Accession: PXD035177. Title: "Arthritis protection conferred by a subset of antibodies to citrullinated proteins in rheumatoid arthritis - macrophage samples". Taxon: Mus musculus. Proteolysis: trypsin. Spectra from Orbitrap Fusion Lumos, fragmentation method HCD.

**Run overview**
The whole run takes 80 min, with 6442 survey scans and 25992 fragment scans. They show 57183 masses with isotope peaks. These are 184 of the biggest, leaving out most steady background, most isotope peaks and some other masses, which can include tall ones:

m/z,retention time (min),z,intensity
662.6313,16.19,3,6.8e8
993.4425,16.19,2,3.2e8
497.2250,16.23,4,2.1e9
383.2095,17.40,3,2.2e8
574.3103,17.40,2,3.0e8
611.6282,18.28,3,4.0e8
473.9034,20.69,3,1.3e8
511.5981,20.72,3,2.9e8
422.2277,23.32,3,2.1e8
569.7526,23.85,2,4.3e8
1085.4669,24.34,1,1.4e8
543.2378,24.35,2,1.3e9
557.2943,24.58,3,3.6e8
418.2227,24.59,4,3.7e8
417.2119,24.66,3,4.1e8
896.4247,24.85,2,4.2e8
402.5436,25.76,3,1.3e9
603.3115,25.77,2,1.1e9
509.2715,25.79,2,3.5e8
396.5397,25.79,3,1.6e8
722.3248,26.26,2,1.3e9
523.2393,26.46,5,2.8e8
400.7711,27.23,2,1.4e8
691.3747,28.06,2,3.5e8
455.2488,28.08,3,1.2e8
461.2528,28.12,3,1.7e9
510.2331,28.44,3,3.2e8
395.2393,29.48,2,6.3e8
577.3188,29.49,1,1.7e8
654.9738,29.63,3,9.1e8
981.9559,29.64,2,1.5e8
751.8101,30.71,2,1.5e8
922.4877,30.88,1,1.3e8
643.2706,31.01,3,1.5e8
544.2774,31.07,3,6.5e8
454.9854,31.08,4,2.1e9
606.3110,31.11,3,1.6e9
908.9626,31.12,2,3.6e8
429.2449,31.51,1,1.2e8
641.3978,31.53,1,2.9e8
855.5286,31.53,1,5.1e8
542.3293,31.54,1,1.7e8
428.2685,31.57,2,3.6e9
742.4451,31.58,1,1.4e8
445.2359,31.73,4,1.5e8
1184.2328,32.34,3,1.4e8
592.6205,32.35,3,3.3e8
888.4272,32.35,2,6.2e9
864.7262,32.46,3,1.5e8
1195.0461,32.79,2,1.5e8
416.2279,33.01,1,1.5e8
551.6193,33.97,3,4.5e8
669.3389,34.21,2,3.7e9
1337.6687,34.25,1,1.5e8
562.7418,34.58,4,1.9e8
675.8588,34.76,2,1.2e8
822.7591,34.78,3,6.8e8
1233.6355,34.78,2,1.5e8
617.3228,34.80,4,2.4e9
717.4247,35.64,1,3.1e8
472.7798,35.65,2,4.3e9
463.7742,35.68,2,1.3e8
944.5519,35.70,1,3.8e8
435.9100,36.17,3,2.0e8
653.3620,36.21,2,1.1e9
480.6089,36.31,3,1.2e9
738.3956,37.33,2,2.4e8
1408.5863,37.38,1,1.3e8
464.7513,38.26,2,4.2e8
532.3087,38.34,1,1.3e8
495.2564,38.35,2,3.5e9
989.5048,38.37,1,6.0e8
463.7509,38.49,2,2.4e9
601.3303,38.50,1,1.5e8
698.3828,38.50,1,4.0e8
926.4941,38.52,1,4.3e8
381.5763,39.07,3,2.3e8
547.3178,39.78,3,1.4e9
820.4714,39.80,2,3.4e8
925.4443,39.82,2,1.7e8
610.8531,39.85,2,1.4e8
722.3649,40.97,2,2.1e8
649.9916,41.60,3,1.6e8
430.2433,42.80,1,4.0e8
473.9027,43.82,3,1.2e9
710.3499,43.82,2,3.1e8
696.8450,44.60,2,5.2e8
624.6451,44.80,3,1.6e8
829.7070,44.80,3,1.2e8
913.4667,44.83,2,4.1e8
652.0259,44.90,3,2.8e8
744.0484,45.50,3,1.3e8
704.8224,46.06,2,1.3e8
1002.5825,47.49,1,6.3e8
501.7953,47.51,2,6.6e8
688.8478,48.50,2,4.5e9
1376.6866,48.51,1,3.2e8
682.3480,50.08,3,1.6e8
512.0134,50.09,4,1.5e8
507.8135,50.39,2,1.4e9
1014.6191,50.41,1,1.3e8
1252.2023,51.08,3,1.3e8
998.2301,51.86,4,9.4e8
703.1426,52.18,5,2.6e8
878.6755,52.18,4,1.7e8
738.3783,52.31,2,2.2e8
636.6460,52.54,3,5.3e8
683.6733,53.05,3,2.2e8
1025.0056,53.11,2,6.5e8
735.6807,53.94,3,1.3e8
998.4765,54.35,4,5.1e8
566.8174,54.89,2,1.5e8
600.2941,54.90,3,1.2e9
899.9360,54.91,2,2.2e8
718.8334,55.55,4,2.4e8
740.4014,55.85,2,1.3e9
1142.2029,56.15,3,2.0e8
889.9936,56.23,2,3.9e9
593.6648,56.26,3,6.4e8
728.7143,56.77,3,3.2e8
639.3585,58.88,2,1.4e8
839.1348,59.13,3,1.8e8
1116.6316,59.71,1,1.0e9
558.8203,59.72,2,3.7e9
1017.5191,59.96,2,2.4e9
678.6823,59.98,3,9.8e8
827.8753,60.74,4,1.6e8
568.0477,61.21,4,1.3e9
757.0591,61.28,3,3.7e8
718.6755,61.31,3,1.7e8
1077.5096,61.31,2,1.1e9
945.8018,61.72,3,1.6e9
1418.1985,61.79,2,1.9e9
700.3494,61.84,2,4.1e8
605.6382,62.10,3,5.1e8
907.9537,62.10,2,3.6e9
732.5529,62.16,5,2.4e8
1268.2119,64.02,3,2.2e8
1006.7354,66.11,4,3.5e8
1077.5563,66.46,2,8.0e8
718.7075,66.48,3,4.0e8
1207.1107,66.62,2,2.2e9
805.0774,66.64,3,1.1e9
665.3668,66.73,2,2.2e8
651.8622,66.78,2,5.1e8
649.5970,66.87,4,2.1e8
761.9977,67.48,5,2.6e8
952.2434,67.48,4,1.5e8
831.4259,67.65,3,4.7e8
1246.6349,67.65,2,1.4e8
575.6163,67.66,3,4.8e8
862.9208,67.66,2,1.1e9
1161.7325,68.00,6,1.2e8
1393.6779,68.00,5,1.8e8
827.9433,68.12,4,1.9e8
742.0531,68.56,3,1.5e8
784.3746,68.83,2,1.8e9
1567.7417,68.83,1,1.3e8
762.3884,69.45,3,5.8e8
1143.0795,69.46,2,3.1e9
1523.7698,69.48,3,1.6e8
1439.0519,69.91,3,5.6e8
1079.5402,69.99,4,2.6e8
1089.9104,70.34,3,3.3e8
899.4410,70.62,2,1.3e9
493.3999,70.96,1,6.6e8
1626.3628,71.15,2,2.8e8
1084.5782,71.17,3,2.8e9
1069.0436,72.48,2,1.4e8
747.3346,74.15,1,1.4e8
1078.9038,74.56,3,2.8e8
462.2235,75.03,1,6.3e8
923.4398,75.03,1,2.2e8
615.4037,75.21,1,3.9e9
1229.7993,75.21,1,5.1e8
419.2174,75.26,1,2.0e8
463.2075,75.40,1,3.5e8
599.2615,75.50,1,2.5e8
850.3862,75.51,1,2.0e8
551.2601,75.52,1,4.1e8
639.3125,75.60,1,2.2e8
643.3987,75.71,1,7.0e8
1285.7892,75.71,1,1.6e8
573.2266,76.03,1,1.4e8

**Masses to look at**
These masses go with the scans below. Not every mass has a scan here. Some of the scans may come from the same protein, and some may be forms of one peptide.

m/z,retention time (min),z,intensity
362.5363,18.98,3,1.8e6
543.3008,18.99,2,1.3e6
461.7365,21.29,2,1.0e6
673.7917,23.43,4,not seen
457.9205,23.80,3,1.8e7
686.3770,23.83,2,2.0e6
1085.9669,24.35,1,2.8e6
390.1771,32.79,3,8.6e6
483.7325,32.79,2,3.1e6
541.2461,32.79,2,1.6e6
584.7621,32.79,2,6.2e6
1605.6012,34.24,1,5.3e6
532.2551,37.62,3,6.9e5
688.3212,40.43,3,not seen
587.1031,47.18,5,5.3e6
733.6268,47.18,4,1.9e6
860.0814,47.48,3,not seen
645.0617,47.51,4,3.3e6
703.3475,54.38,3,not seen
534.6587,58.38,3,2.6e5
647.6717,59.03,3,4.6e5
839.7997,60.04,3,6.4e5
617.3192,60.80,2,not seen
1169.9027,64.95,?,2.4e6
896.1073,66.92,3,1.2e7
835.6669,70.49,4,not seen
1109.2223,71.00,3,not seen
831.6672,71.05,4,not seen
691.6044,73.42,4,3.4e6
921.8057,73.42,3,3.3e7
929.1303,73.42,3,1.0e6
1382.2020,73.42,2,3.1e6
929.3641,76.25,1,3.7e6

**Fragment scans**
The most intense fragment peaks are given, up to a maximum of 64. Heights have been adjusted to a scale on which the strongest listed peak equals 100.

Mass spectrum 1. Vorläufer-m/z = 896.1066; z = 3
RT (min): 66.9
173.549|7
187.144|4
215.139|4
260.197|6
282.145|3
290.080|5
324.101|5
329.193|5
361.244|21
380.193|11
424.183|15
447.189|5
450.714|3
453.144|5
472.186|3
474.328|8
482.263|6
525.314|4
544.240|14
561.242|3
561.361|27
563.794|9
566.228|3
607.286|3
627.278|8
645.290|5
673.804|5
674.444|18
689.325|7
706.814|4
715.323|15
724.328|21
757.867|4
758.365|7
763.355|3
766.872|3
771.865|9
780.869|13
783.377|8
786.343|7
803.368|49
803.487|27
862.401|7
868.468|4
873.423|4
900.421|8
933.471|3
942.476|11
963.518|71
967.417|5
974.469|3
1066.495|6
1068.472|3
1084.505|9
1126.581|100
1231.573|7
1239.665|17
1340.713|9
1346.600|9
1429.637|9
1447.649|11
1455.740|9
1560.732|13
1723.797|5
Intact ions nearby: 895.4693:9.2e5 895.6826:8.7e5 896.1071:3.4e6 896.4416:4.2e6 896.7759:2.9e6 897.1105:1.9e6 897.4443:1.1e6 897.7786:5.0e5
What each peak is: 260.197 [y2], 361.244 [y3], 474.328 [y4], 561.361 [y5], 674.444 [y6], 803.487 [y7], 963.518 [y8], 482.263 [y8++], 1126.581 [y9], 563.794 [y9++], 1239.665 [y10], 1340.713 [y11], 1455.740 [y12], 942.476 [y16++], 380.193 [b3], 689.325 [b6], 803.368 [b7], 900.421 [b8], 450.714 [b8++], 1084.505 [b10], 1231.573 [b11], 1346.600 [b12], 673.804 [b12++], 1447.649 [b13], 724.328 [b13++], 1560.732 [b14], 780.869 [b14++], 1723.797 [b15], 862.401 [b15++], 933.471 [y16-H2O++], 786.343 [b7-NH3], 1066.495 [b10-H2O], 607.286 [b11-H2O++], 1429.637 [b13-H2O], 715.323 [b13-H2O++], 771.865 [b14-H2O++], 215.139 [a2], 282.145 [int PPS], 290.080 [int C(cam)E], 324.101 [int YC(cam)], 424.183 [int PPDN], 447.189 [int PSFD], 453.144 [int YC(cam)E], 544.240 [int PPSFD], 566.228 [int LYC(cam)E], 645.290 [int PPSFDT]
Candidate sequences: {"LEHPPDNPPSFDTLYC(cam)EISITLK": "99%"}
Protein: Cis-aconitate decarboxylase (Acod1, P54987)

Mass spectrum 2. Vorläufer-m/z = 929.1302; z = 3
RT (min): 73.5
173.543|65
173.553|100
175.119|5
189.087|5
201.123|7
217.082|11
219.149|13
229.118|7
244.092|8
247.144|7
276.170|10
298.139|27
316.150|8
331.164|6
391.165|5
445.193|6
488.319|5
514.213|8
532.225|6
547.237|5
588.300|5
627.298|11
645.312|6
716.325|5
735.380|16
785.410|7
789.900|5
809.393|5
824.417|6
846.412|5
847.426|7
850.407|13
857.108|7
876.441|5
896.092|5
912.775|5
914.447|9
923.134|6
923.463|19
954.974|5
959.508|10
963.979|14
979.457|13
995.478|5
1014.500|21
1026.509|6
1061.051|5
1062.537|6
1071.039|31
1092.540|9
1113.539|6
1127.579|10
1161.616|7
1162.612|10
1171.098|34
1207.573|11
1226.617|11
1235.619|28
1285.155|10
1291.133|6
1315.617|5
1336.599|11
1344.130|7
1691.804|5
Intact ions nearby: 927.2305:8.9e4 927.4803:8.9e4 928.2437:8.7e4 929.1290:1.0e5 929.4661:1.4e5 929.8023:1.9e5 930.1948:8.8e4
What each peak is: 175.119 [y1], 276.170 [y2], 488.319 [y4], 735.380 [y6], 850.407 [y7], 979.457 [y8], 1092.540 [y9], 1207.573 [y10], 1336.599 [y11], 914.447 [y15++], 963.979 [y16++], 1014.500 [y17++], 1071.039 [y18++], 1127.579 [y19++], 1171.098 [y20++], 1235.619 [y21++], 1285.155 [y22++], 857.108 [y22+++], 217.082 [b2], 316.150 [b3], 445.193 [b4], 532.225 [b5], 645.312 [b6], 847.426 [b15++], 954.974 [y16-H2O++], 1062.537 [y18-NH3++], 1226.617 [y21-H2O++], 298.139 [b3-H2O], 514.213 [b5-H2O], 627.298 [b6-H2O], 189.087 [a2], 923.134 [precursor-H2O+++], 923.463 [precursor-NH3+++], 201.123 [int TV], 229.118 [int VE]
Candidate sequences: {"DTVESLITVVEKLEDLEDC(cam)SVLTR + a sodium ion in place of a proton (+21.982 Da) (site open)": "90%"}
Protein: Cis-aconitate decarboxylase (Acod1, P54987)

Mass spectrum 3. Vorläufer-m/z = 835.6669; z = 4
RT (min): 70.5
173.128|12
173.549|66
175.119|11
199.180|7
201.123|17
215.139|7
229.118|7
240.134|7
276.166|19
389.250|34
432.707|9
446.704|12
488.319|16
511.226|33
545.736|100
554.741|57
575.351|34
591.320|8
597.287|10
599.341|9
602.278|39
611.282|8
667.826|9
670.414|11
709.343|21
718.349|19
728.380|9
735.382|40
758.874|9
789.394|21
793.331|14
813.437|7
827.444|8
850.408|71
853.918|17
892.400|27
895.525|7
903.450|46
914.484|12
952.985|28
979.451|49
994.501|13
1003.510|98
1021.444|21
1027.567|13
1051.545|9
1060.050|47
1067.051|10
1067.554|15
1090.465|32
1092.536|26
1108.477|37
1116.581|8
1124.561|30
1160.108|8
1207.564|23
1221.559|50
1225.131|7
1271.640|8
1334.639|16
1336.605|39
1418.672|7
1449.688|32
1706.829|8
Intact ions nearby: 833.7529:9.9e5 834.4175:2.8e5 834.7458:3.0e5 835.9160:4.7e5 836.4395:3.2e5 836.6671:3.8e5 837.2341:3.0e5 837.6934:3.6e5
Against scan 2, the neutral mass is about 554.27 Da heavier. The peaks in common include scan 2's y2, y4, y6, y7, y8, y9, y10 and y11. Moved by the same mass, divided by the ion's charge: scan 2's b15++ to 1124.561 (b19++ here).
What each peak is: 175.119 [y1], 276.166 [y2], 389.250 [y3], 488.319 [y4], 575.351 [y5], 735.382 [y6], 850.408 [y7], 979.451 [y8], 1092.536 [y9], 1207.564 [y10], 1336.605 [y11], 1449.688 [y12], 789.394 [y13++], 1706.829 [y14], 853.918 [y14++], 903.450 [y15++], 952.985 [y16++], 1003.510 [y17++], 1060.050 [y18++], 1160.108 [y20++], 793.331 [b6], 892.400 [b7], 446.704 [b7++], 1021.444 [b8], 511.226 [b8++], 1108.477 [b9], 554.741 [b9++], 1221.559 [b10], 611.282 [b10++], 1334.639 [b11], 667.826 [b11++], 718.349 [b12++], 1067.051 [b18++], 1124.561 [b19++], 994.501 [y17-H2O++], 1051.545 [y18-NH3++], 1090.465 [b9-H2O], 545.736 [b9-H2O++], 602.278 [b10-H2O++], 1418.672 [b12-NH3], 709.343 [b12-H2O++], 758.874 [b13-H2O++], 173.128 [int TV-CO], 201.123 [int TV], 215.139 [int IT], 229.118 [int VE], 1067.554 [b18++ M+1]
Candidate sequences: {"M(ox)LC(cam)RDTVESLITVVEKLEDLEDC(cam)SVLTR": "99%"}
Protein: Cis-aconitate decarboxylase (Acod1, P54987)

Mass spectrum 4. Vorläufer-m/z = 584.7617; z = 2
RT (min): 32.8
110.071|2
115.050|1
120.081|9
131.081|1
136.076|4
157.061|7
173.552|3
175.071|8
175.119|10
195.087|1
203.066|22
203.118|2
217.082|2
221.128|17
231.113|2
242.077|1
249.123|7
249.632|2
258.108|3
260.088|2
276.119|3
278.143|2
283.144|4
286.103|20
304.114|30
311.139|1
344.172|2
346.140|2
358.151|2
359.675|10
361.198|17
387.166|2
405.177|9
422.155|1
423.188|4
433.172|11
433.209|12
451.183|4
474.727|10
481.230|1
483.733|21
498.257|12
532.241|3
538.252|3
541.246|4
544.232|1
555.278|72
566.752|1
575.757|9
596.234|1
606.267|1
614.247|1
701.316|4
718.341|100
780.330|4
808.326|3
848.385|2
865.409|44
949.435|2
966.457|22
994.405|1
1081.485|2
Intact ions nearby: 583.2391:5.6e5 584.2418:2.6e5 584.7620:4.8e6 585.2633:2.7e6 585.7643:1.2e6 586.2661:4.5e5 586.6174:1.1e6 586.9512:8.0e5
What each peak is: 175.119 [y1], 361.198 [y2], 498.257 [y3], 555.278 [y4], 278.143 [y4++], 718.341 [y5], 359.675 [y5++], 865.409 [y6], 433.209 [y6++], 966.457 [y7], 483.733 [y7++], 1081.485 [y8], 541.246 [y8++], 203.066 [b2], 304.114 [b3], 451.183 [b4], 614.247 [b5], 808.326 [b7], 994.405 [b8], 344.172 [y2-NH3], 481.230 [y3-NH3], 538.252 [y4-NH3], 701.316 [y5-NH3], 848.385 [y6-NH3], 949.435 [y7-NH3], 474.727 [y7-H2O++], 532.241 [y8-H2O++], 286.103 [b3-H2O], 433.172 [b4-H2O], 596.234 [b5-H2O], 175.071 [a2], 276.119 [a3], 423.188 [a4], 780.330 [a7], 575.757 [precursor-H2O++], 195.087 [int GH], 217.082 [int DT], 221.128 [int TF-CO], 231.113 [int TF-H2O], 249.123 [int TF], 283.144 [int FY-CO], 311.139 [int FY], 358.151 [int YGH], 544.232 [int YGHW], 110.071 [immonium H], 120.081 [immonium F], 136.076 [immonium Y]
Candidate sequences: {"SDTFYGHWR": "99%"}
Protein: Cis-aconitate decarboxylase (Acod1, P54987)

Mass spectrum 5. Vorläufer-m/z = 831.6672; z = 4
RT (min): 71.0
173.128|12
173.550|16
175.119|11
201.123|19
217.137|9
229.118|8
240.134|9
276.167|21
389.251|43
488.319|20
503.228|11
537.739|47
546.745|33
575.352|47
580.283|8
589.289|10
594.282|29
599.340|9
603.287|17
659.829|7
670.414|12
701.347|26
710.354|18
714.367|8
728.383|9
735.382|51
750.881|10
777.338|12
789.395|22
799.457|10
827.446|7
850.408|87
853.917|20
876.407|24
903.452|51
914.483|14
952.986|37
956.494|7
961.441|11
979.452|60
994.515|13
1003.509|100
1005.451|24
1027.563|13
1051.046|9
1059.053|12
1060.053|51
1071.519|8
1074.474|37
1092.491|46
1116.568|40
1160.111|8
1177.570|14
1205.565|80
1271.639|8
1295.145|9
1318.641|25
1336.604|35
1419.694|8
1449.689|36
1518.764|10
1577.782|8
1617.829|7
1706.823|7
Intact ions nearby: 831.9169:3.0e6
Against scan 3, the neutral mass is about 16.00 Da lighter. Shared peaks include scan 3's y13++, y14, y14++, y15++, y16++, y17++, y18++ and y20++. Shifted by that mass, divided by the ion's charge: that scan's b6 to 777.338, b7 to 876.407, b8 to 1005.451, b8++ to 503.228, b9 to 1092.491.
What each peak is: 175.119 [y1], 276.167 [y2], 389.251 [y3], 488.319 [y4], 575.352 [y5], 735.382 [y6], 850.408 [y7], 979.452 [y8], 1336.604 [y11], 1449.689 [y12], 1577.782 [y13], 789.395 [y13++], 1706.823 [y14], 853.917 [y14++], 903.452 [y15++], 952.986 [y16++], 1003.509 [y17++], 1060.053 [y18++], 1160.111 [y20++], 777.338 [b6], 876.407 [b7], 1005.451 [b8], 503.228 [b8++], 1092.491 [b9], 546.745 [b9++], 1205.565 [b10], 603.287 [b10++], 1318.641 [b11], 659.829 [b11++], 1419.694 [b12], 710.354 [b12++], 1518.764 [b13], 1617.829 [b14], 1059.053 [b18++], 1116.568 [b19++], 1295.145 [b22++], 961.441 [y8-H2O], 1051.046 [y18-H2O++], 1074.474 [b9-H2O], 537.739 [b9-H2O++], 594.282 [b10-H2O++], 701.347 [b12-H2O++], 750.881 [b13-H2O++], 217.137 [a2], 1177.570 [a10], 173.128 [int TV-CO], 201.123 [int TV], 229.118 [int VE]
Candidate sequences: {"MLC(cam)RDTVESLITVVEKLEDLEDC(cam)SVLTR": "99%"}
Protein: Cis-aconitate decarboxylase (Acod1, P54987)

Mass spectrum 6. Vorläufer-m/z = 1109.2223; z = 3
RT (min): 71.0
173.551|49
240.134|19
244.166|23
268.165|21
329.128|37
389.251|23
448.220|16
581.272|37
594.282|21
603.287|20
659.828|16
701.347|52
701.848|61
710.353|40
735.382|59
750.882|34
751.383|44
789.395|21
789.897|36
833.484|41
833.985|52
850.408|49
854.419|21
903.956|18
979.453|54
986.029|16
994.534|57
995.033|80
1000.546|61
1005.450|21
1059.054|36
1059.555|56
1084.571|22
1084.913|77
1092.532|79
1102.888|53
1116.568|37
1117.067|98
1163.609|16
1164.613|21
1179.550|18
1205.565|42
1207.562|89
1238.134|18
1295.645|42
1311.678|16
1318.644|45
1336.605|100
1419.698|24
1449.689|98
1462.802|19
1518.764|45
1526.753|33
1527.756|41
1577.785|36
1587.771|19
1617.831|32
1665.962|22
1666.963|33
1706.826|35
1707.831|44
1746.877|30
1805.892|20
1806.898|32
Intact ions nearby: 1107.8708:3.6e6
What each peak is: 389.251 [y3], 735.382 [y6], 850.408 [y7], 979.453 [y8], 1092.532 [y9], 1207.562 [y10], 1336.605 [y11], 1449.689 [y12], 1577.785 [y13], 789.395 [y13++], 1706.826 [y14], 1805.892 [y15], 1005.450 [b8], 1205.565 [b10], 603.287 [b10++], 1318.644 [b11], 659.828 [b11++], 1419.698 [b12], 710.353 [b12++], 1518.764 [b13], 1617.831 [b14], 1746.877 [b15], 994.534 [b17++], 1059.054 [b18++], 1116.568 [b19++], 594.282 [b10-H2O++], 701.347 [b12-H2O++], 750.882 [b13-H2O++], 1102.888 [precursor-NH3+++], 701.848 [b12-H2O++ M+1], 751.383 [b13-H2O++ M+1], 789.897 [y13++ M+1], 995.033 [b17++ M+1], 1059.555 [b18++ M+1], 1117.067 [b19++ M+1], 1707.831 [y14 M+1], 1806.898 [y15 M+1]
Candidate sequences: {"MLC(cam)RDTVESLITVVEKLEDLEDC(cam)SVLTR as its M+2 isotope": "99%"}
Protein: Cis-aconitate decarboxylase (Acod1, P54987)

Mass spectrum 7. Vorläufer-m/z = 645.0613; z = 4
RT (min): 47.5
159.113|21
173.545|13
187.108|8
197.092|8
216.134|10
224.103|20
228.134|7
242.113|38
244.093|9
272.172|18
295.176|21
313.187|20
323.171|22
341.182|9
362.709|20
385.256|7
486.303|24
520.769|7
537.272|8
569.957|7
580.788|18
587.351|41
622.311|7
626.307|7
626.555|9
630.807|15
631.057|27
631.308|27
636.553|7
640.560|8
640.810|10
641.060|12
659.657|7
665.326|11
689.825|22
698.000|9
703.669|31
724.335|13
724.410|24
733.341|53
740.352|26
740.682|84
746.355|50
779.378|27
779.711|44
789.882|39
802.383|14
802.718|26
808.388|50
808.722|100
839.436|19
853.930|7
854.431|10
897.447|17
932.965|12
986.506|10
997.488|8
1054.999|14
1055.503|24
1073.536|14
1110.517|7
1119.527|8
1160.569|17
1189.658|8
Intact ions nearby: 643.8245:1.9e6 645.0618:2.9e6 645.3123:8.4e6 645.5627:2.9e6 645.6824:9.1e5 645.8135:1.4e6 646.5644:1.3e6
What each peak is: 272.172 [y2], 385.256 [y3], 486.303 [y4], 587.351 [y5], 724.410 [y6], 362.709 [y6++], 839.436 [y7], 986.506 [y8], 1073.536 [y9], 537.272 [y9++], 1160.569 [y10], 580.788 [y10++], 689.825 [y12++], 733.341 [y13++], 789.882 [y14++], 853.930 [y15++], 897.447 [y16++], 932.965 [y17++], 622.311 [y17+++], 997.488 [y18++], 665.326 [y18+++], 1054.999 [y19++], 703.669 [y19+++], 746.355 [y20+++], 779.378 [y21+++], 808.388 [y22+++], 630.807 [y23++++], 242.113 [b3], 341.182 [b4], 724.335 [y13-H2O++], 1110.517 [y20-NH3++], 224.103 [b3-H2O], 323.171 [b4-H2O], 313.187 [a4], 640.560 [precursor-H2O++++], 640.810 [precursor-NH3++++], 159.113 [int SV-CO], 187.108 [int SV], 216.134 [int SK], 228.134 [int VQ], 244.093 [int QD], 631.057 [y23++++ M+1], 631.308 [y23++++ M+2], 641.060 [precursor-NH3++++ M+1], 779.711 [y21+++ M+1], 808.722 [y22+++ M+1], 854.431 [y15++ M+1], 1055.503 [y19++ M+1]
Candidate sequences: {"GPSVQDEASKLSSMSSFDHTTLPR": "99%"}
Protein: Cis-aconitate decarboxylase (Acod1, P54987)

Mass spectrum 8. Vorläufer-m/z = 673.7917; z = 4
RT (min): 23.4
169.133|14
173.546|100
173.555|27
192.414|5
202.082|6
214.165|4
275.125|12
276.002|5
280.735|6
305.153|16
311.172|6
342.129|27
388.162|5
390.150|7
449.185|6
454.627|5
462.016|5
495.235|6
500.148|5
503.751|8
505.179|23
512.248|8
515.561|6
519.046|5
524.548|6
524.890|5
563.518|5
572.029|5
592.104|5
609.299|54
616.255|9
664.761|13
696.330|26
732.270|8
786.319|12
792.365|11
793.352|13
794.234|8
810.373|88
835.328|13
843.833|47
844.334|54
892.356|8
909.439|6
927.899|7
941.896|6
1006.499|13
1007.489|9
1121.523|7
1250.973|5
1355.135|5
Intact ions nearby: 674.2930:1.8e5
What each peak is: 512.248 [y4], 609.299 [y5], 305.153 [y5++], 696.330 [y6], 810.373 [y7], 909.439 [y8], 1006.499 [y9], 503.751 [y9++], 1121.523 [y10], 275.125 [b2], 390.150 [b3], 505.179 [b4], 616.255 [b10++], 449.185 [b11+++], 786.319 [b13++], 524.548 [b13+++], 843.833 [b14++], 892.356 [b15++], 941.896 [b16++], 792.365 [y7-H2O], 793.352 [y7-NH3], 495.235 [y9-NH3++], 664.761 [b11-NH3++], 835.328 [b14-NH3++], 202.082 [int NS], 311.172 [int PVN], 342.129 [int DPE], 844.334 [b14++ M+1]
Candidate sequences: {"HHDDPEKEQDNPEDPVNSPYSSR": "99%"}
Protein: Glucose-6-phosphate exchanger SLC37A2 (Slc37a2, Q9WU81)

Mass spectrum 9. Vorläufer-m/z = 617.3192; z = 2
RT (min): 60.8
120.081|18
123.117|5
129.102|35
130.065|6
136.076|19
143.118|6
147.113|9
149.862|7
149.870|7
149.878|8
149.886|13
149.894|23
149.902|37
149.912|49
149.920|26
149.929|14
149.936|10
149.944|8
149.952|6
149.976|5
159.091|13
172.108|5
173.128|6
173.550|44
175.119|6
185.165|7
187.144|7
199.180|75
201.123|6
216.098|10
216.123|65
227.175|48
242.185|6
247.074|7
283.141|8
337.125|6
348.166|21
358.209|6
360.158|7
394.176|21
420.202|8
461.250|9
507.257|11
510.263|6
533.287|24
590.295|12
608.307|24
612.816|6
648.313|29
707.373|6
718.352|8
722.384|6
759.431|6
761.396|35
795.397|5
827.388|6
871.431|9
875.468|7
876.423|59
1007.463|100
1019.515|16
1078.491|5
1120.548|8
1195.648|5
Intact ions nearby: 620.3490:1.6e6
What each peak is: 175.119 [y1], 420.202 [y3], 533.287 [y4], 648.313 [y5], 761.396 [y6], 876.423 [y7], 1007.463 [y8], 1120.548 [y9], 227.175 [b2], 199.180 [a2], 360.158 [int LMD]
Candidate sequences: {"LLMDLDINMR": "99%"}
Protein: Dual specificity mitogen-activated protein kinase kinase 3 (Map2k3, O09110)

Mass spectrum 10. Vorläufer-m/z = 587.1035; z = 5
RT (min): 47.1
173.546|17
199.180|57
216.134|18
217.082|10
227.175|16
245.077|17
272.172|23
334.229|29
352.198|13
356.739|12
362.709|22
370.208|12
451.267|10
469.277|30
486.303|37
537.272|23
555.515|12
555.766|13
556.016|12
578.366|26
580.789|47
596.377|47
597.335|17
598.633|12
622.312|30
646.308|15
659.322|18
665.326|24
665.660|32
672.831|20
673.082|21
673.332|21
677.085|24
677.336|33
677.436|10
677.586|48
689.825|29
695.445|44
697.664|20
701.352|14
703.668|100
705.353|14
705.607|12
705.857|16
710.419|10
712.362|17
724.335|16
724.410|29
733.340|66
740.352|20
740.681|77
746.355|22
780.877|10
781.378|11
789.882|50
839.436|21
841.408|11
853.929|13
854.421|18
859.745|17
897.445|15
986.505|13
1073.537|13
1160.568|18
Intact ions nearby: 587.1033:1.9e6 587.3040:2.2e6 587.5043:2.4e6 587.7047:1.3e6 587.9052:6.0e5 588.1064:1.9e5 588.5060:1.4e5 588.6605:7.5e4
Against scan 7, this peptide measures about 354.27 Da heavier. Recurring here: that scan's y13++, y14++, y15++, y16++, y17+++, y18+++, y19+++ and y20+++. Shifted by that mass: scan 7's b3 to 596.377 (b6 here), b4 to 695.445 (b7 here).
What each peak is: 272.172 [y2], 486.303 [y4], 724.410 [y6], 362.709 [y6++], 839.436 [y7], 986.505 [y8], 1073.537 [y9], 537.272 [y9++], 1160.568 [y10], 580.789 [y10++], 646.308 [y11++], 689.825 [y12++], 733.340 [y13++], 789.882 [y14++], 853.929 [y15++], 897.445 [y16++], 598.633 [y16+++], 622.312 [y17+++], 665.326 [y18+++], 703.668 [y19+++], 746.355 [y20+++], 859.745 [y24+++], 227.175 [b2], 596.377 [b6], 695.445 [b7], 469.277 [y4-NH3], 724.335 [y13-H2O++], 780.877 [y14-H2O++], 578.366 [b6-H2O], 677.436 [b7-H2O], 199.180 [a2], 216.134 [int SK], 217.082 [int DE-CO], 245.077 [int DE], 370.208 [int KGPS], 665.660 [y18+++ M+1], 781.378 [y14-H2O++ M+1]
Candidate sequences: {"LLKGPSVQDEASKLSSMSSFDHTTLPR": "99%"}
Protein: Cis-aconitate decarboxylase (Acod1, P54987)

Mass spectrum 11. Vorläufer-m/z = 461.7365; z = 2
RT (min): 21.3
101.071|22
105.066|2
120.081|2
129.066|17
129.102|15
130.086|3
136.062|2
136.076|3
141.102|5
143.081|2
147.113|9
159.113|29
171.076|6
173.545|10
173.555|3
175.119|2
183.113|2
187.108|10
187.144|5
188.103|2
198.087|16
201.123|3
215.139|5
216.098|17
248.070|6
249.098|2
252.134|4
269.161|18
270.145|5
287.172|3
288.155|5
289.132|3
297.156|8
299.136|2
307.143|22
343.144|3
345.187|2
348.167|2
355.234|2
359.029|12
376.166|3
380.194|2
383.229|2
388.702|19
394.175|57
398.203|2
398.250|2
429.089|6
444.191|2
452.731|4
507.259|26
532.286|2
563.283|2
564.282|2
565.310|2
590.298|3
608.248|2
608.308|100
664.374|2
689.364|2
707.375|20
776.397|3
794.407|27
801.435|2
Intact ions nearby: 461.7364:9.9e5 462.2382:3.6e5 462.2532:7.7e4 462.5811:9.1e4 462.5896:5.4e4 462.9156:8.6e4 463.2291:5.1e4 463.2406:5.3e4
What each peak is: 147.113 [y1], 307.143 [y2], 394.175 [y3], 507.259 [y4], 608.308 [y5], 707.375 [y6], 794.407 [y7], 129.066 [b2], 216.098 [b3], 129.102 [y1-H2O], 130.086 [y1-NH3], 289.132 [y2-H2O], 376.166 [y3-H2O], 590.298 [y5-H2O], 689.364 [y6-H2O], 345.187 [y6-H2O++], 776.397 [y7-H2O], 388.702 [y7-H2O++], 198.087 [b3-H2O], 297.156 [b4-H2O], 398.203 [b5-H2O], 101.071 [a2], 188.103 [a3], 452.731 [precursor-H2O++], 159.113 [int SV-CO], 183.113 [int VT-H2O], 187.108 [int SV], 187.144 [int TL-CO], 201.123 [int VT], 215.139 [int TL], 248.070 [int SC(cam)], 270.145 [int SVT-H2O], 288.155 [int SVT]
Candidate sequences: {"GASVTLSC(cam)K": "99%"}
Protein: Anti-HIV fusion peptide monocolonal anitbody heavy chain vFP7.03 (A0A2S0DFH7)

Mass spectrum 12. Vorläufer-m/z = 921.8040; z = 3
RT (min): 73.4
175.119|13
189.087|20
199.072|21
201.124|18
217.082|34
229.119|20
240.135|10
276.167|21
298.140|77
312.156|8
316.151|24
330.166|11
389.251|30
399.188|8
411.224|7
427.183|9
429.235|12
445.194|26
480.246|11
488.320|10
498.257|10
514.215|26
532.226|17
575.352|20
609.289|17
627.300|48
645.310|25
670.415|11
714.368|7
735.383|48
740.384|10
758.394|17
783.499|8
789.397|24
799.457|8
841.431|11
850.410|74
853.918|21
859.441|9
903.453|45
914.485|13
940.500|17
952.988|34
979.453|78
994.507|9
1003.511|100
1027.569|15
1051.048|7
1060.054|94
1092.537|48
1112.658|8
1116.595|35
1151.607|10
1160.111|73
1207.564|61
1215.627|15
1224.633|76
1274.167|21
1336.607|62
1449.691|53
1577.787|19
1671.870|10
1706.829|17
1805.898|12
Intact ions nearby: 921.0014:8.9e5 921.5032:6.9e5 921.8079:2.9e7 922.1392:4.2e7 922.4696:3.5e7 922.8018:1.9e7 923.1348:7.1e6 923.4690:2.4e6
Against scan 2, the neutral mass is about 21.98 Da lighter. The peaks in common include scan 2's y2, y4, y6, y7, y8, y9, y10 and y11. Shifted by that mass, divided by the ion's charge: that scan's y15++ to 903.453, y16++ to 952.988, y17++ to 1003.511, y18++ to 1060.054, y19++ to 1116.595.
What each peak is: 175.119 [y1], 276.167 [y2], 389.251 [y3], 488.320 [y4], 575.352 [y5], 735.383 [y6], 850.410 [y7], 979.453 [y8], 1092.537 [y9], 1207.564 [y10], 1336.607 [y11], 1449.691 [y12], 1577.787 [y13], 789.397 [y13++], 1706.829 [y14], 853.918 [y14++], 1805.898 [y15], 903.453 [y15++], 952.988 [y16++], 1003.511 [y17++], 1060.054 [y18++], 1116.595 [y19++], 1160.111 [y20++], 1224.633 [y21++], 1274.167 [y22++], 217.082 [b2], 316.151 [b3], 445.194 [b4], 532.226 [b5], 645.310 [b6], 758.394 [b7], 859.441 [b8], 1671.870 [b15], 994.507 [y17-H2O++], 1051.048 [y18-H2O++], 1151.607 [y20-NH3++], 1215.627 [y21-H2O++], 199.072 [b2-H2O], 298.140 [b3-H2O], 427.183 [b4-H2O], 514.215 [b5-H2O], 627.300 [b6-H2O], 740.384 [b7-H2O], 841.431 [b8-H2O], 940.500 [b9-H2O], 189.087 [a2], 201.124 [int TV], 229.119 [int VE], 312.156 [int TVE-H2O], 330.166 [int TVE], 429.235 [int VESL]
Candidate sequences: {"DTVESLITVVEKLEDLEDC(cam)SVLTR": "99%"}
Protein: Cis-aconitate decarboxylase (Acod1, P54987)

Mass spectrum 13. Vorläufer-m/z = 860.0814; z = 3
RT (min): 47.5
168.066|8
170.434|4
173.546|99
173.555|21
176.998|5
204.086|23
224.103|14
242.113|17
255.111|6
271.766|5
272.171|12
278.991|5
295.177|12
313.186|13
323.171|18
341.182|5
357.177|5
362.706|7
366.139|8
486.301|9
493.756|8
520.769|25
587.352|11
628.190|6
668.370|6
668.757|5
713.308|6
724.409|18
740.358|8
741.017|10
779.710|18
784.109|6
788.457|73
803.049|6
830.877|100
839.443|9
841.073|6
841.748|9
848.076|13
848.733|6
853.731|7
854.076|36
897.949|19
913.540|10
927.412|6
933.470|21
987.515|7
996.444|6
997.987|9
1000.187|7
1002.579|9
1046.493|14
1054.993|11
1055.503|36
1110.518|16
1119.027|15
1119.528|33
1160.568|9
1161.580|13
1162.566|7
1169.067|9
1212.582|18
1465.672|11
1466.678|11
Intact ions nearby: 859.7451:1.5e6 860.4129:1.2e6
What each peak is: 272.171 [y2], 486.301 [y4], 587.352 [y5], 724.409 [y6], 362.706 [y6++], 839.443 [y7], 493.756 [y8++], 1160.568 [y10], 1465.672 [y13], 1054.993 [y19++], 1119.027 [y20++], 242.113 [b3], 341.182 [b4], 713.308 [b7], 927.412 [b18++], 1046.493 [y19-NH3++], 1110.518 [y20-NH3++], 224.103 [b3-H2O], 323.171 [b4-H2O], 313.186 [a4], 854.076 [precursor-NH3+++], 1055.503 [y19++ M+1], 1119.528 [y20++ M+1], 1161.580 [y10 M+1], 1466.678 [y13 M+1]
Candidate sequences: {"GPSVQDEASKLSSMSSFDHTTLPR as its M+1 isotope": "99%"}
Protein: Cis-aconitate decarboxylase (Acod1, P54987)

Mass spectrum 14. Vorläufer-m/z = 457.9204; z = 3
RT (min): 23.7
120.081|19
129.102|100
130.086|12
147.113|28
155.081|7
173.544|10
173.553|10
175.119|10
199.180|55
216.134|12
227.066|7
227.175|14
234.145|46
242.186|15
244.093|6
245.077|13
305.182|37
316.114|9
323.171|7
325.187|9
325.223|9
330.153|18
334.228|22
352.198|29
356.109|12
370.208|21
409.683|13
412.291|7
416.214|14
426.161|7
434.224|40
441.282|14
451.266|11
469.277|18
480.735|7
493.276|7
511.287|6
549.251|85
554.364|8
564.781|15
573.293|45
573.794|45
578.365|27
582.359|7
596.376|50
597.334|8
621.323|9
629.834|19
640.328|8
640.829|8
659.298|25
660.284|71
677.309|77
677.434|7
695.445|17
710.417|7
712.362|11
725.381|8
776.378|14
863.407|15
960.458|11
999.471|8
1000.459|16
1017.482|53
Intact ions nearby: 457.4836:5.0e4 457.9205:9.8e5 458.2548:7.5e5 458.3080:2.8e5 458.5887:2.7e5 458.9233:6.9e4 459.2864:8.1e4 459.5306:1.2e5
Relative to scan 10, this peptide measures about 1559.74 Da lighter. The peaks in common include that scan's b2, b6 and b7.
What each peak is: 147.113 [y1], 234.145 [y2], 305.182 [y3], 434.224 [y4], 549.251 [y5], 677.309 [y6], 776.378 [y7], 863.407 [y8], 960.458 [y9], 480.735 [y9++], 1017.482 [y10], 573.293 [y11++], 629.834 [y12++], 227.175 [b2], 412.291 [b4], 596.376 [b6], 695.445 [b7], 129.102 [y1-H2O], 130.086 [y1-NH3], 216.134 [y2-H2O], 416.214 [y4-H2O], 659.298 [y6-H2O], 660.284 [y6-NH3], 330.153 [y6-H2O++], 999.471 [y10-H2O], 1000.459 [y10-NH3], 564.781 [y11-NH3++], 621.323 [y12-NH3++], 578.365 [b6-H2O], 677.434 [b7-H2O], 199.180 [a2], 155.081 [int GP], 227.066 [int DE-H2O], 242.186 [int LK], 244.093 [int QD], 245.077 [int DE], 316.114 [int DEA], 370.208 [int KGPS], 573.794 [y11++ M+1]
Candidate sequences: {"LLKGPSVQDEASK": "99%"}
Protein: Cis-aconitate decarboxylase (Acod1, P54987)

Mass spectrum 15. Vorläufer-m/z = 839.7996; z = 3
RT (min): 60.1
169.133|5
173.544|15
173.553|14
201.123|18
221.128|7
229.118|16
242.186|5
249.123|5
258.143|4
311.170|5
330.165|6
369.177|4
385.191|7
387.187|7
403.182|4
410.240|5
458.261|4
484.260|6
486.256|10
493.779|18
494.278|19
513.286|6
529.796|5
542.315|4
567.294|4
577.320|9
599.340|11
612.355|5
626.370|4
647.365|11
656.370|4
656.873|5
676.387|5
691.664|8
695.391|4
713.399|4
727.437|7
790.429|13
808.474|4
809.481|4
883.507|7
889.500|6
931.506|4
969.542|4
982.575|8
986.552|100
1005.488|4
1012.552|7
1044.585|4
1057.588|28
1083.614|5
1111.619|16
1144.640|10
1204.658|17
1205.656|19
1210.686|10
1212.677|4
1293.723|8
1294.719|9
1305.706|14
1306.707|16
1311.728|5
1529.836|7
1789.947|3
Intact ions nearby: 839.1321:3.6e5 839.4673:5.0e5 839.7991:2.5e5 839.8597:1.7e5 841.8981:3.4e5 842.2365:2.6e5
What each peak is: -
Candidate sequences: no confident match
Part of the spectrum fits: VETGVLKPGMVVTFAPVNVTTEVK, 3+, precursor 839.13. Ions: 229.118 [b2], 330.165 [b3], 387.187 [b4], 486.256 [b5], 577.320 [y5], 599.340 [b6], 676.387 [y6], 727.437 [b7], 790.429 [y7], 889.500 [y8], 986.552 [y9], 1012.552 [b10], 1057.588 [y10], 1111.619 [b11], 1204.658 [y11], 1210.686 [b12], 1305.706 [y12], 1311.728 [b13], 1529.836 [b15]

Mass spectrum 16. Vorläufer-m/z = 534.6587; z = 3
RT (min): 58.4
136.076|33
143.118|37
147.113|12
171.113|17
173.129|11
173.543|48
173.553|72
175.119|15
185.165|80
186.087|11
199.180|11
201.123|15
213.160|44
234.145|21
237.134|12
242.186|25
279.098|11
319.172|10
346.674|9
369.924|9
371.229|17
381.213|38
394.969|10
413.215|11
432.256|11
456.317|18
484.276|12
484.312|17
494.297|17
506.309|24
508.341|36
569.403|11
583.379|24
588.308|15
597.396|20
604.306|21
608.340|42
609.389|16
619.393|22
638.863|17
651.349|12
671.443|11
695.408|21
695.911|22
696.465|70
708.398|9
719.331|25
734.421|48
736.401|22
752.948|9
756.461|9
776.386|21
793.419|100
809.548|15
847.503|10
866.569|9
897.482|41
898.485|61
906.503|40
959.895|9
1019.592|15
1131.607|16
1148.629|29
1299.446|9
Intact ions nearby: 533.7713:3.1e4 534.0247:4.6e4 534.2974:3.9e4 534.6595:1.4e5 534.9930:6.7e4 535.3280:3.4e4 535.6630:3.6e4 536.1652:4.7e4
What each peak is: 147.113 [y1], 234.145 [y2], 381.213 [y3], 494.297 [y4], 608.340 [y5], 736.401 [y6], 793.419 [y7], 906.503 [y8], 1019.592 [y9], 1148.629 [y10], 638.863 [y11++], 695.408 [y12++], 213.160 [b2], 583.379 [b5], 696.465 [b6], 809.548 [b7], 866.569 [b8], 776.386 [y7-NH3], 1131.607 [y10-NH3], 185.165 [a2], 143.118 [int LG-CO], 171.113 [int LG], 186.087 [int GQ], 242.186 [int LK], 371.229 [int LKE], 413.215 [int LGQN], 484.312 [int LLKE], 695.911 [y12++ M+1]
Candidate sequences: {"VLLKEILGQNLFSK": "99%"}
Protein: Protein HTATIP2 (Htatip2, Q9Z2G9)

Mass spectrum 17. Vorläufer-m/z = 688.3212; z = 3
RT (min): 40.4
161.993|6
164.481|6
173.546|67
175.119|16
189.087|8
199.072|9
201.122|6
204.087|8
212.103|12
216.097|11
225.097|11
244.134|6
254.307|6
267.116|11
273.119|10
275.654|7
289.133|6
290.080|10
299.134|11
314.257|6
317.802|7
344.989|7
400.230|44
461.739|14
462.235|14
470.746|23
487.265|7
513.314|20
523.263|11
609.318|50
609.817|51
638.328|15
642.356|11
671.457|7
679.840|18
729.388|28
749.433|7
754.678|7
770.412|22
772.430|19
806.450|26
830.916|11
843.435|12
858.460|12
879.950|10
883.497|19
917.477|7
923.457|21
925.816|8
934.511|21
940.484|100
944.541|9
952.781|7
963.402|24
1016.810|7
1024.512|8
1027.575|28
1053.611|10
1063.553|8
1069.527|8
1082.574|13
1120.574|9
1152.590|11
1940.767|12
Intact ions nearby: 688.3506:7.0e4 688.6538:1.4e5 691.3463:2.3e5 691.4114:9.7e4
What each peak is: 175.119 [y1], 400.230 [y3], 513.314 [y4], 642.356 [y5], 729.388 [y6], 843.435 [y7], 940.484 [y8], 470.746 [y8++], 1069.527 [y9], 201.122 [b2], 923.457 [y8-NH3], 461.739 [y8-H2O++], 462.235 [y8-NH3++], 299.134 [int PNS]
Candidate sequences: {"LSVNYEQC(cam)EPNSELPQR": "99%"}
Protein: Interferon-induced, double-stranded RNA-activated protein kinase (Eif2ak2, Q03963)

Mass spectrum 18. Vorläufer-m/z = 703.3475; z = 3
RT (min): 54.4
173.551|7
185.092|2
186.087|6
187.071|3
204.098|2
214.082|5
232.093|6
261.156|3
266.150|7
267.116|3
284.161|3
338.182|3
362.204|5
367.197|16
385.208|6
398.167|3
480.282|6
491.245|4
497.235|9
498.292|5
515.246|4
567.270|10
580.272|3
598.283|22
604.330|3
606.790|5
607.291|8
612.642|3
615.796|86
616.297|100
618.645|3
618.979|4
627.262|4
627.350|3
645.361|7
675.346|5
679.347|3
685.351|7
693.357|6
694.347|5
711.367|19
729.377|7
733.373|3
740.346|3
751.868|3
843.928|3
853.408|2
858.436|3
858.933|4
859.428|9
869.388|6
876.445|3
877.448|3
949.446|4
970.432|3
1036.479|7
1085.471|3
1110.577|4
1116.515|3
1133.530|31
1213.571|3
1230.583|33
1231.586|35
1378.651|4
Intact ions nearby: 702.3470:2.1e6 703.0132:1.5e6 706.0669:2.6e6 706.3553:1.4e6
What each peak is: -
Candidate sequences: unassigned

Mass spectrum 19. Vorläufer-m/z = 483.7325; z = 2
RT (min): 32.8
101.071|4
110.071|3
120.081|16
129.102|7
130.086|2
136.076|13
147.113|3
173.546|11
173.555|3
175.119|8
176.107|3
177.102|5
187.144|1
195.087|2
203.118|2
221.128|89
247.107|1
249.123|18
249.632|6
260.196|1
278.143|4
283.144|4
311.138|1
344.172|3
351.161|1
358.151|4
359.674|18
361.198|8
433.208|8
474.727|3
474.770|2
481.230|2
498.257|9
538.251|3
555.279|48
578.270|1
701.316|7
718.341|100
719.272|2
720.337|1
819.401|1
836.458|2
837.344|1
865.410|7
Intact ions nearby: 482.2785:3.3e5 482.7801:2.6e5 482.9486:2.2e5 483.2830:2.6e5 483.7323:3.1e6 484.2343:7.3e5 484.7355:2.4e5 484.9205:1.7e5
Relative to scan 4, this peptide measures about 202.06 Da lighter. The two peak together, so the shorter may have broken off the longer in the ion source. Recurring here: scan 4's y2, y3, y4, y4++, y5, y5++, y6 and y6++. Shifted by that mass: that scan's b4 to 249.123 (b2 here).
What each peak is: 175.119 [y1], 361.198 [y2], 498.257 [y3], 555.279 [y4], 278.143 [y4++], 718.341 [y5], 359.674 [y5++], 865.410 [y6], 433.208 [y6++], 249.123 [b2], 344.172 [y2-NH3], 481.230 [y3-NH3], 538.251 [y4-NH3], 701.316 [y5-NH3], 351.161 [y5-NH3++], 221.128 [a2], 474.727 [precursor-H2O++], 195.087 [int GH], 283.144 [int FY-CO], 311.138 [int FY], 358.151 [int YGH], 110.071 [immonium H], 120.081 [immonium F], 136.076 [immonium Y]
Candidate sequences: {"TFYGHWR": "99%"}
Protein: Cis-aconitate decarboxylase (Acod1, P54987)

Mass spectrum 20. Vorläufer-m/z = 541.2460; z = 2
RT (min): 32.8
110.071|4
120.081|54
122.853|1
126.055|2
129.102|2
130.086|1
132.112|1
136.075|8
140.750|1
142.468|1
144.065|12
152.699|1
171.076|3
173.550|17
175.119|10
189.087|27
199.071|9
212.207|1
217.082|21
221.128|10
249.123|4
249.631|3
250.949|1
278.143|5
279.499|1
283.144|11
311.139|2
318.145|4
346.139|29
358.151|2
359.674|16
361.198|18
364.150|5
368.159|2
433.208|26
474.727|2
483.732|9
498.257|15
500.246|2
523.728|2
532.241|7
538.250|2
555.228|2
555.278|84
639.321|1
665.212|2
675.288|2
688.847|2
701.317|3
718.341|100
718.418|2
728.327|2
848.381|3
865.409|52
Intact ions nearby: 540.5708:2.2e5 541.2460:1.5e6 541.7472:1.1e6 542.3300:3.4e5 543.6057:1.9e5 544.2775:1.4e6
Against scan 4, the neutral mass is about 87.03 Da lighter. The two peak together, so the shorter may have broken off the longer in the ion source. Recurring here: scan 4's y3, y4, y4++, y5, y5++, y6, y6++ and y7++. Shifted by that mass: that scan's b3 to 217.082 (b2 here), b4 to 364.150 (b3 here).
What each peak is: 175.119 [y1], 361.198 [y2], 498.257 [y3], 555.278 [y4], 278.143 [y4++], 718.341 [y5], 359.674 [y5++], 865.409 [y6], 433.208 [y6++], 483.732 [y7++], 217.082 [b2], 364.150 [b3], 538.250 [y4-NH3], 701.317 [y5-NH3], 848.381 [y6-NH3], 474.727 [y7-H2O++], 199.071 [b2-H2O], 346.139 [b3-H2O], 189.087 [a2], 532.241 [precursor-H2O++], 221.128 [int TF-CO], 249.123 [int TF], 283.144 [int FY-CO], 311.139 [int FY], 358.151 [int YGH], 368.159 [int FYG], 110.071 [immonium H], 120.081 [immonium F], 136.075 [immonium Y]
Candidate sequences: {"DTFYGHWR": "99%"}
Protein: Cis-aconitate decarboxylase (Acod1, P54987)

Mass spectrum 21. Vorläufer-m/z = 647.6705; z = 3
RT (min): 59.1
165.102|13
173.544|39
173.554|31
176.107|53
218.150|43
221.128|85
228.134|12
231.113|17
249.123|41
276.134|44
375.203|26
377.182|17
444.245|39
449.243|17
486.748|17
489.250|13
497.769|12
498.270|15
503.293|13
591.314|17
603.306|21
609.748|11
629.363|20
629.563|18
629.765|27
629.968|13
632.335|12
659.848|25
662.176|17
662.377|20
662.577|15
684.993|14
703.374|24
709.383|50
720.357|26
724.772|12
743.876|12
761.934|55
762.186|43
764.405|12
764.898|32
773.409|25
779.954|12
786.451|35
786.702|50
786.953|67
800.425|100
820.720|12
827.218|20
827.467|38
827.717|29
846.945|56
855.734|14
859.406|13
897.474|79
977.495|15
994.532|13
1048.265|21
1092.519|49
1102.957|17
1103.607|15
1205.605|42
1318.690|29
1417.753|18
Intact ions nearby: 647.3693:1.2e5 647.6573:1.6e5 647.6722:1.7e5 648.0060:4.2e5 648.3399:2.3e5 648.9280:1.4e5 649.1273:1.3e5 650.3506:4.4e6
What each peak is: 218.150 [y2], 444.245 [y4], 591.314 [y5], 720.357 [y6], 977.495 [y8], 489.250 [y8++], 1092.519 [y9], 1205.605 [y10], 603.306 [y10++], 1318.690 [y11], 659.848 [y11++], 1417.753 [y12], 709.383 [y12++], 773.409 [y13++], 846.945 [y14++], 897.474 [y15++], 249.123 [b2], 764.405 [y13-H2O++], 764.898 [y13-NH3++], 231.113 [b2-H2O], 221.128 [a2], 228.134 [int QV], 276.134 [int FQ], 375.203 [int FQV], 377.182 [int TFQ]
Candidate sequences: {"FTFQVLIDEKEFPEAK": "99%"}
Protein: Interferon-induced, double-stranded RNA-activated protein kinase (Eif2ak2, Q03963)

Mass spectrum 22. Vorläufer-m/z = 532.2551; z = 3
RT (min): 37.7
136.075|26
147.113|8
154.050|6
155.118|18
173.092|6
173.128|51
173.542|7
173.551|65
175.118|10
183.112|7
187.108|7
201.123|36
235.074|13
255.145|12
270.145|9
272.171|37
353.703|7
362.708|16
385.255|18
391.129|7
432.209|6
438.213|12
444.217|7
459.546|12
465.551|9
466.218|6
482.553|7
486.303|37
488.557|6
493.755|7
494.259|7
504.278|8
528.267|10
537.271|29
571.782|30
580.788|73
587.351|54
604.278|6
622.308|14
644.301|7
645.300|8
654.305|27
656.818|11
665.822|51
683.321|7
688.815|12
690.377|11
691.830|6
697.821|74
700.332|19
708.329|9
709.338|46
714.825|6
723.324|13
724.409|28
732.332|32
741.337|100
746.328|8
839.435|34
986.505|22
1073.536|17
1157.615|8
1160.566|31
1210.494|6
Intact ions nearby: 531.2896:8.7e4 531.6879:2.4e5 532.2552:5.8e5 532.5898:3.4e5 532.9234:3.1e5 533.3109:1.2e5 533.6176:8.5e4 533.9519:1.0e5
Against scan 7, this peptide measures about 982.47 Da lighter. The peaks in common include scan 7's y6, y6++, y7, y8, y9, y9++, y10 and y10++.
What each peak is: 175.118 [y1], 272.171 [y2], 385.255 [y3], 486.303 [y4], 587.351 [y5], 724.409 [y6], 362.708 [y6++], 839.435 [y7], 986.505 [y8], 493.755 [y8++], 1073.536 [y9], 537.271 [y9++], 1160.566 [y10], 580.788 [y10++], 654.305 [y11++], 697.821 [y12++], 465.551 [y12+++], 741.337 [y13++], 201.123 [b2], 1210.494 [b11], 255.145 [y2-NH3], 353.703 [y6-H2O++], 528.267 [y9-H2O++], 571.782 [y10-H2O++], 622.308 [y11-CH4SO++], 645.300 [y11-H2O++], 665.822 [y12-CH4SO++], 688.815 [y12-H2O++], 709.338 [y13-CH4SO++], 732.332 [y13-H2O++], 183.112 [b2-H2O], 270.145 [b3-H2O], 173.128 [a2], 235.074 [int SM(ox)], 494.259 [y8++ M+1]
Candidate sequences: {"LSSM(ox)SSFDHTTLPR": "99%"}
Protein: Cis-aconitate decarboxylase (Acod1, P54987)

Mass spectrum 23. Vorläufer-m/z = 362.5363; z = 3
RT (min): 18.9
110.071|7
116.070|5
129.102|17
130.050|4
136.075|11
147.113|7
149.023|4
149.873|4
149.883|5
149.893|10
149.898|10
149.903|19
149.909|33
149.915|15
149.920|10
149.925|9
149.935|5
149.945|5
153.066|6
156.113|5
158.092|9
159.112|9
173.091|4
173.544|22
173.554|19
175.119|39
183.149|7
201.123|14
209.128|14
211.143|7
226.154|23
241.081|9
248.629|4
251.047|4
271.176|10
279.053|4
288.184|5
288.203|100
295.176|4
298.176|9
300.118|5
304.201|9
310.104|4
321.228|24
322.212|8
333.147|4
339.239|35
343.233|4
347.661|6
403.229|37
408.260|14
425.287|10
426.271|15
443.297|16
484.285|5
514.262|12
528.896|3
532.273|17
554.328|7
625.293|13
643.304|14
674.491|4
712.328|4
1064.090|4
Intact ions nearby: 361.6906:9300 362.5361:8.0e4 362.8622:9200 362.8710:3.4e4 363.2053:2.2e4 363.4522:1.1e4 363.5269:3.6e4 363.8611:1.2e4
What each peak is: 175.119 [y1], 288.203 [y2], 403.229 [y3], 532.273 [y4], 226.154 [b2], 339.239 [b3], 426.271 [b4], 554.328 [b5], 158.092 [y1-NH3], 271.176 [y2-NH3], 514.262 [y4-H2O], 643.304 [y5-NH3], 209.128 [b2-NH3], 321.228 [b3-H2O], 322.212 [b3-NH3], 408.260 [b4-H2O], 183.149 [int PL-CO], 201.123 [int LS], 211.143 [int PL], 298.176 [int PLS]
Candidate sequences: {"KPLSQEDLR": "99%"}
Protein: Cis-aconitate decarboxylase (Acod1, P54987)

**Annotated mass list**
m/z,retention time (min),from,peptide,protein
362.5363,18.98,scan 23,KPLSQEDLR,Acod1
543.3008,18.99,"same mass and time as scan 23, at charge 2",KPLSQEDLR,Acod1
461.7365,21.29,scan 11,GASVTLSC(cam)K,Anti-HIV fusion peptide monocolonal anitbody heavy chain vFP7.03 (A0A2S0DFH7)
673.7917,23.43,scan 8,HHDDPEKEQDNPEDPVNSPYSSR,Slc37a2
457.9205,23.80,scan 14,LLKGPSVQDEASK,Acod1
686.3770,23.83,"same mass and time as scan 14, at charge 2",LLKGPSVQDEASK,Acod1
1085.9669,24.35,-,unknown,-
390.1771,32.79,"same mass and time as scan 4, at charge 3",SDTFYGHWR,Acod1
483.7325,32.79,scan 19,TFYGHWR,Acod1
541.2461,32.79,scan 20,DTFYGHWR,Acod1
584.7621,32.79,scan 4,SDTFYGHWR,Acod1
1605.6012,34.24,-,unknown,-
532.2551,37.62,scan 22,LSSM(ox)SSFDHTTLPR,Acod1
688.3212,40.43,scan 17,LSVNYEQC(cam)EPNSELPQR,Eif2ak2
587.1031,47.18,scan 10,LLKGPSVQDEASKLSSMSSFDHTTLPR,Acod1
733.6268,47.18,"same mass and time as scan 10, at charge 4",LLKGPSVQDEASKLSSMSSFDHTTLPR,Acod1
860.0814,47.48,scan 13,GPSVQDEASKLSSMSSFDHTTLPR as its M+1 isotope,Acod1
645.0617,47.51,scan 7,GPSVQDEASKLSSMSSFDHTTLPR,Acod1
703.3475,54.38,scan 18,unknown,-
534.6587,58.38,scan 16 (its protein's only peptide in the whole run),VLLKEILGQNLFSK,Htatip2 (rests on one peptide)
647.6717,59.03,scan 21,FTFQVLIDEKEFPEAK,Eif2ak2
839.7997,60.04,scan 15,unknown,-
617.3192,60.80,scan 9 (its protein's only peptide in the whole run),LLMDLDINMR,Map2k3 (rests on one peptide)
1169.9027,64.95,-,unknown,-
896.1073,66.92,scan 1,LEHPPDNPPSFDTLYC(cam)EISITLK,Acod1
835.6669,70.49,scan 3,M(ox)LC(cam)RDTVESLITVVEKLEDLEDC(cam)SVLTR,Acod1
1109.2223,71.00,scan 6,MLC(cam)RDTVESLITVVEKLEDLEDC(cam)SVLTR as its M+2 isotope,Acod1
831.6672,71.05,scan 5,MLC(cam)RDTVESLITVVEKLEDLEDC(cam)SVLTR,Acod1
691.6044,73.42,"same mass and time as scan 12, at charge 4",DTVESLITVVEKLEDLEDC(cam)SVLTR,Acod1
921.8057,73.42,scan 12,DTVESLITVVEKLEDLEDC(cam)SVLTR,Acod1
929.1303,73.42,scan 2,"DTVESLITVVEKLEDLEDC(cam)SVLTR plus a sodium ion in place of a proton (+21.982 Da), site not determined",Acod1
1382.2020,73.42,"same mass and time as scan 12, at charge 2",DTVESLITVVEKLEDLEDC(cam)SVLTR,Acod1
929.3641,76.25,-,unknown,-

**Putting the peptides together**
- Scans 1, 2, 3, 4, 5, 6, 7, 10, 12, 13, 14, 19, 20, 22 and 23: 11 peptides of Cis-aconitate decarboxylase (Acod1, P54987). These scans cover residues 372-394, 403-420 and 430-484 of its 488 residues.
- Scans 17 and 21: 2 peptides of Interferon-induced, double-stranded RNA-activated protein kinase (Eif2ak2, Q03963). These scans cover residues 40-55 and 109-125 of its 515 residues.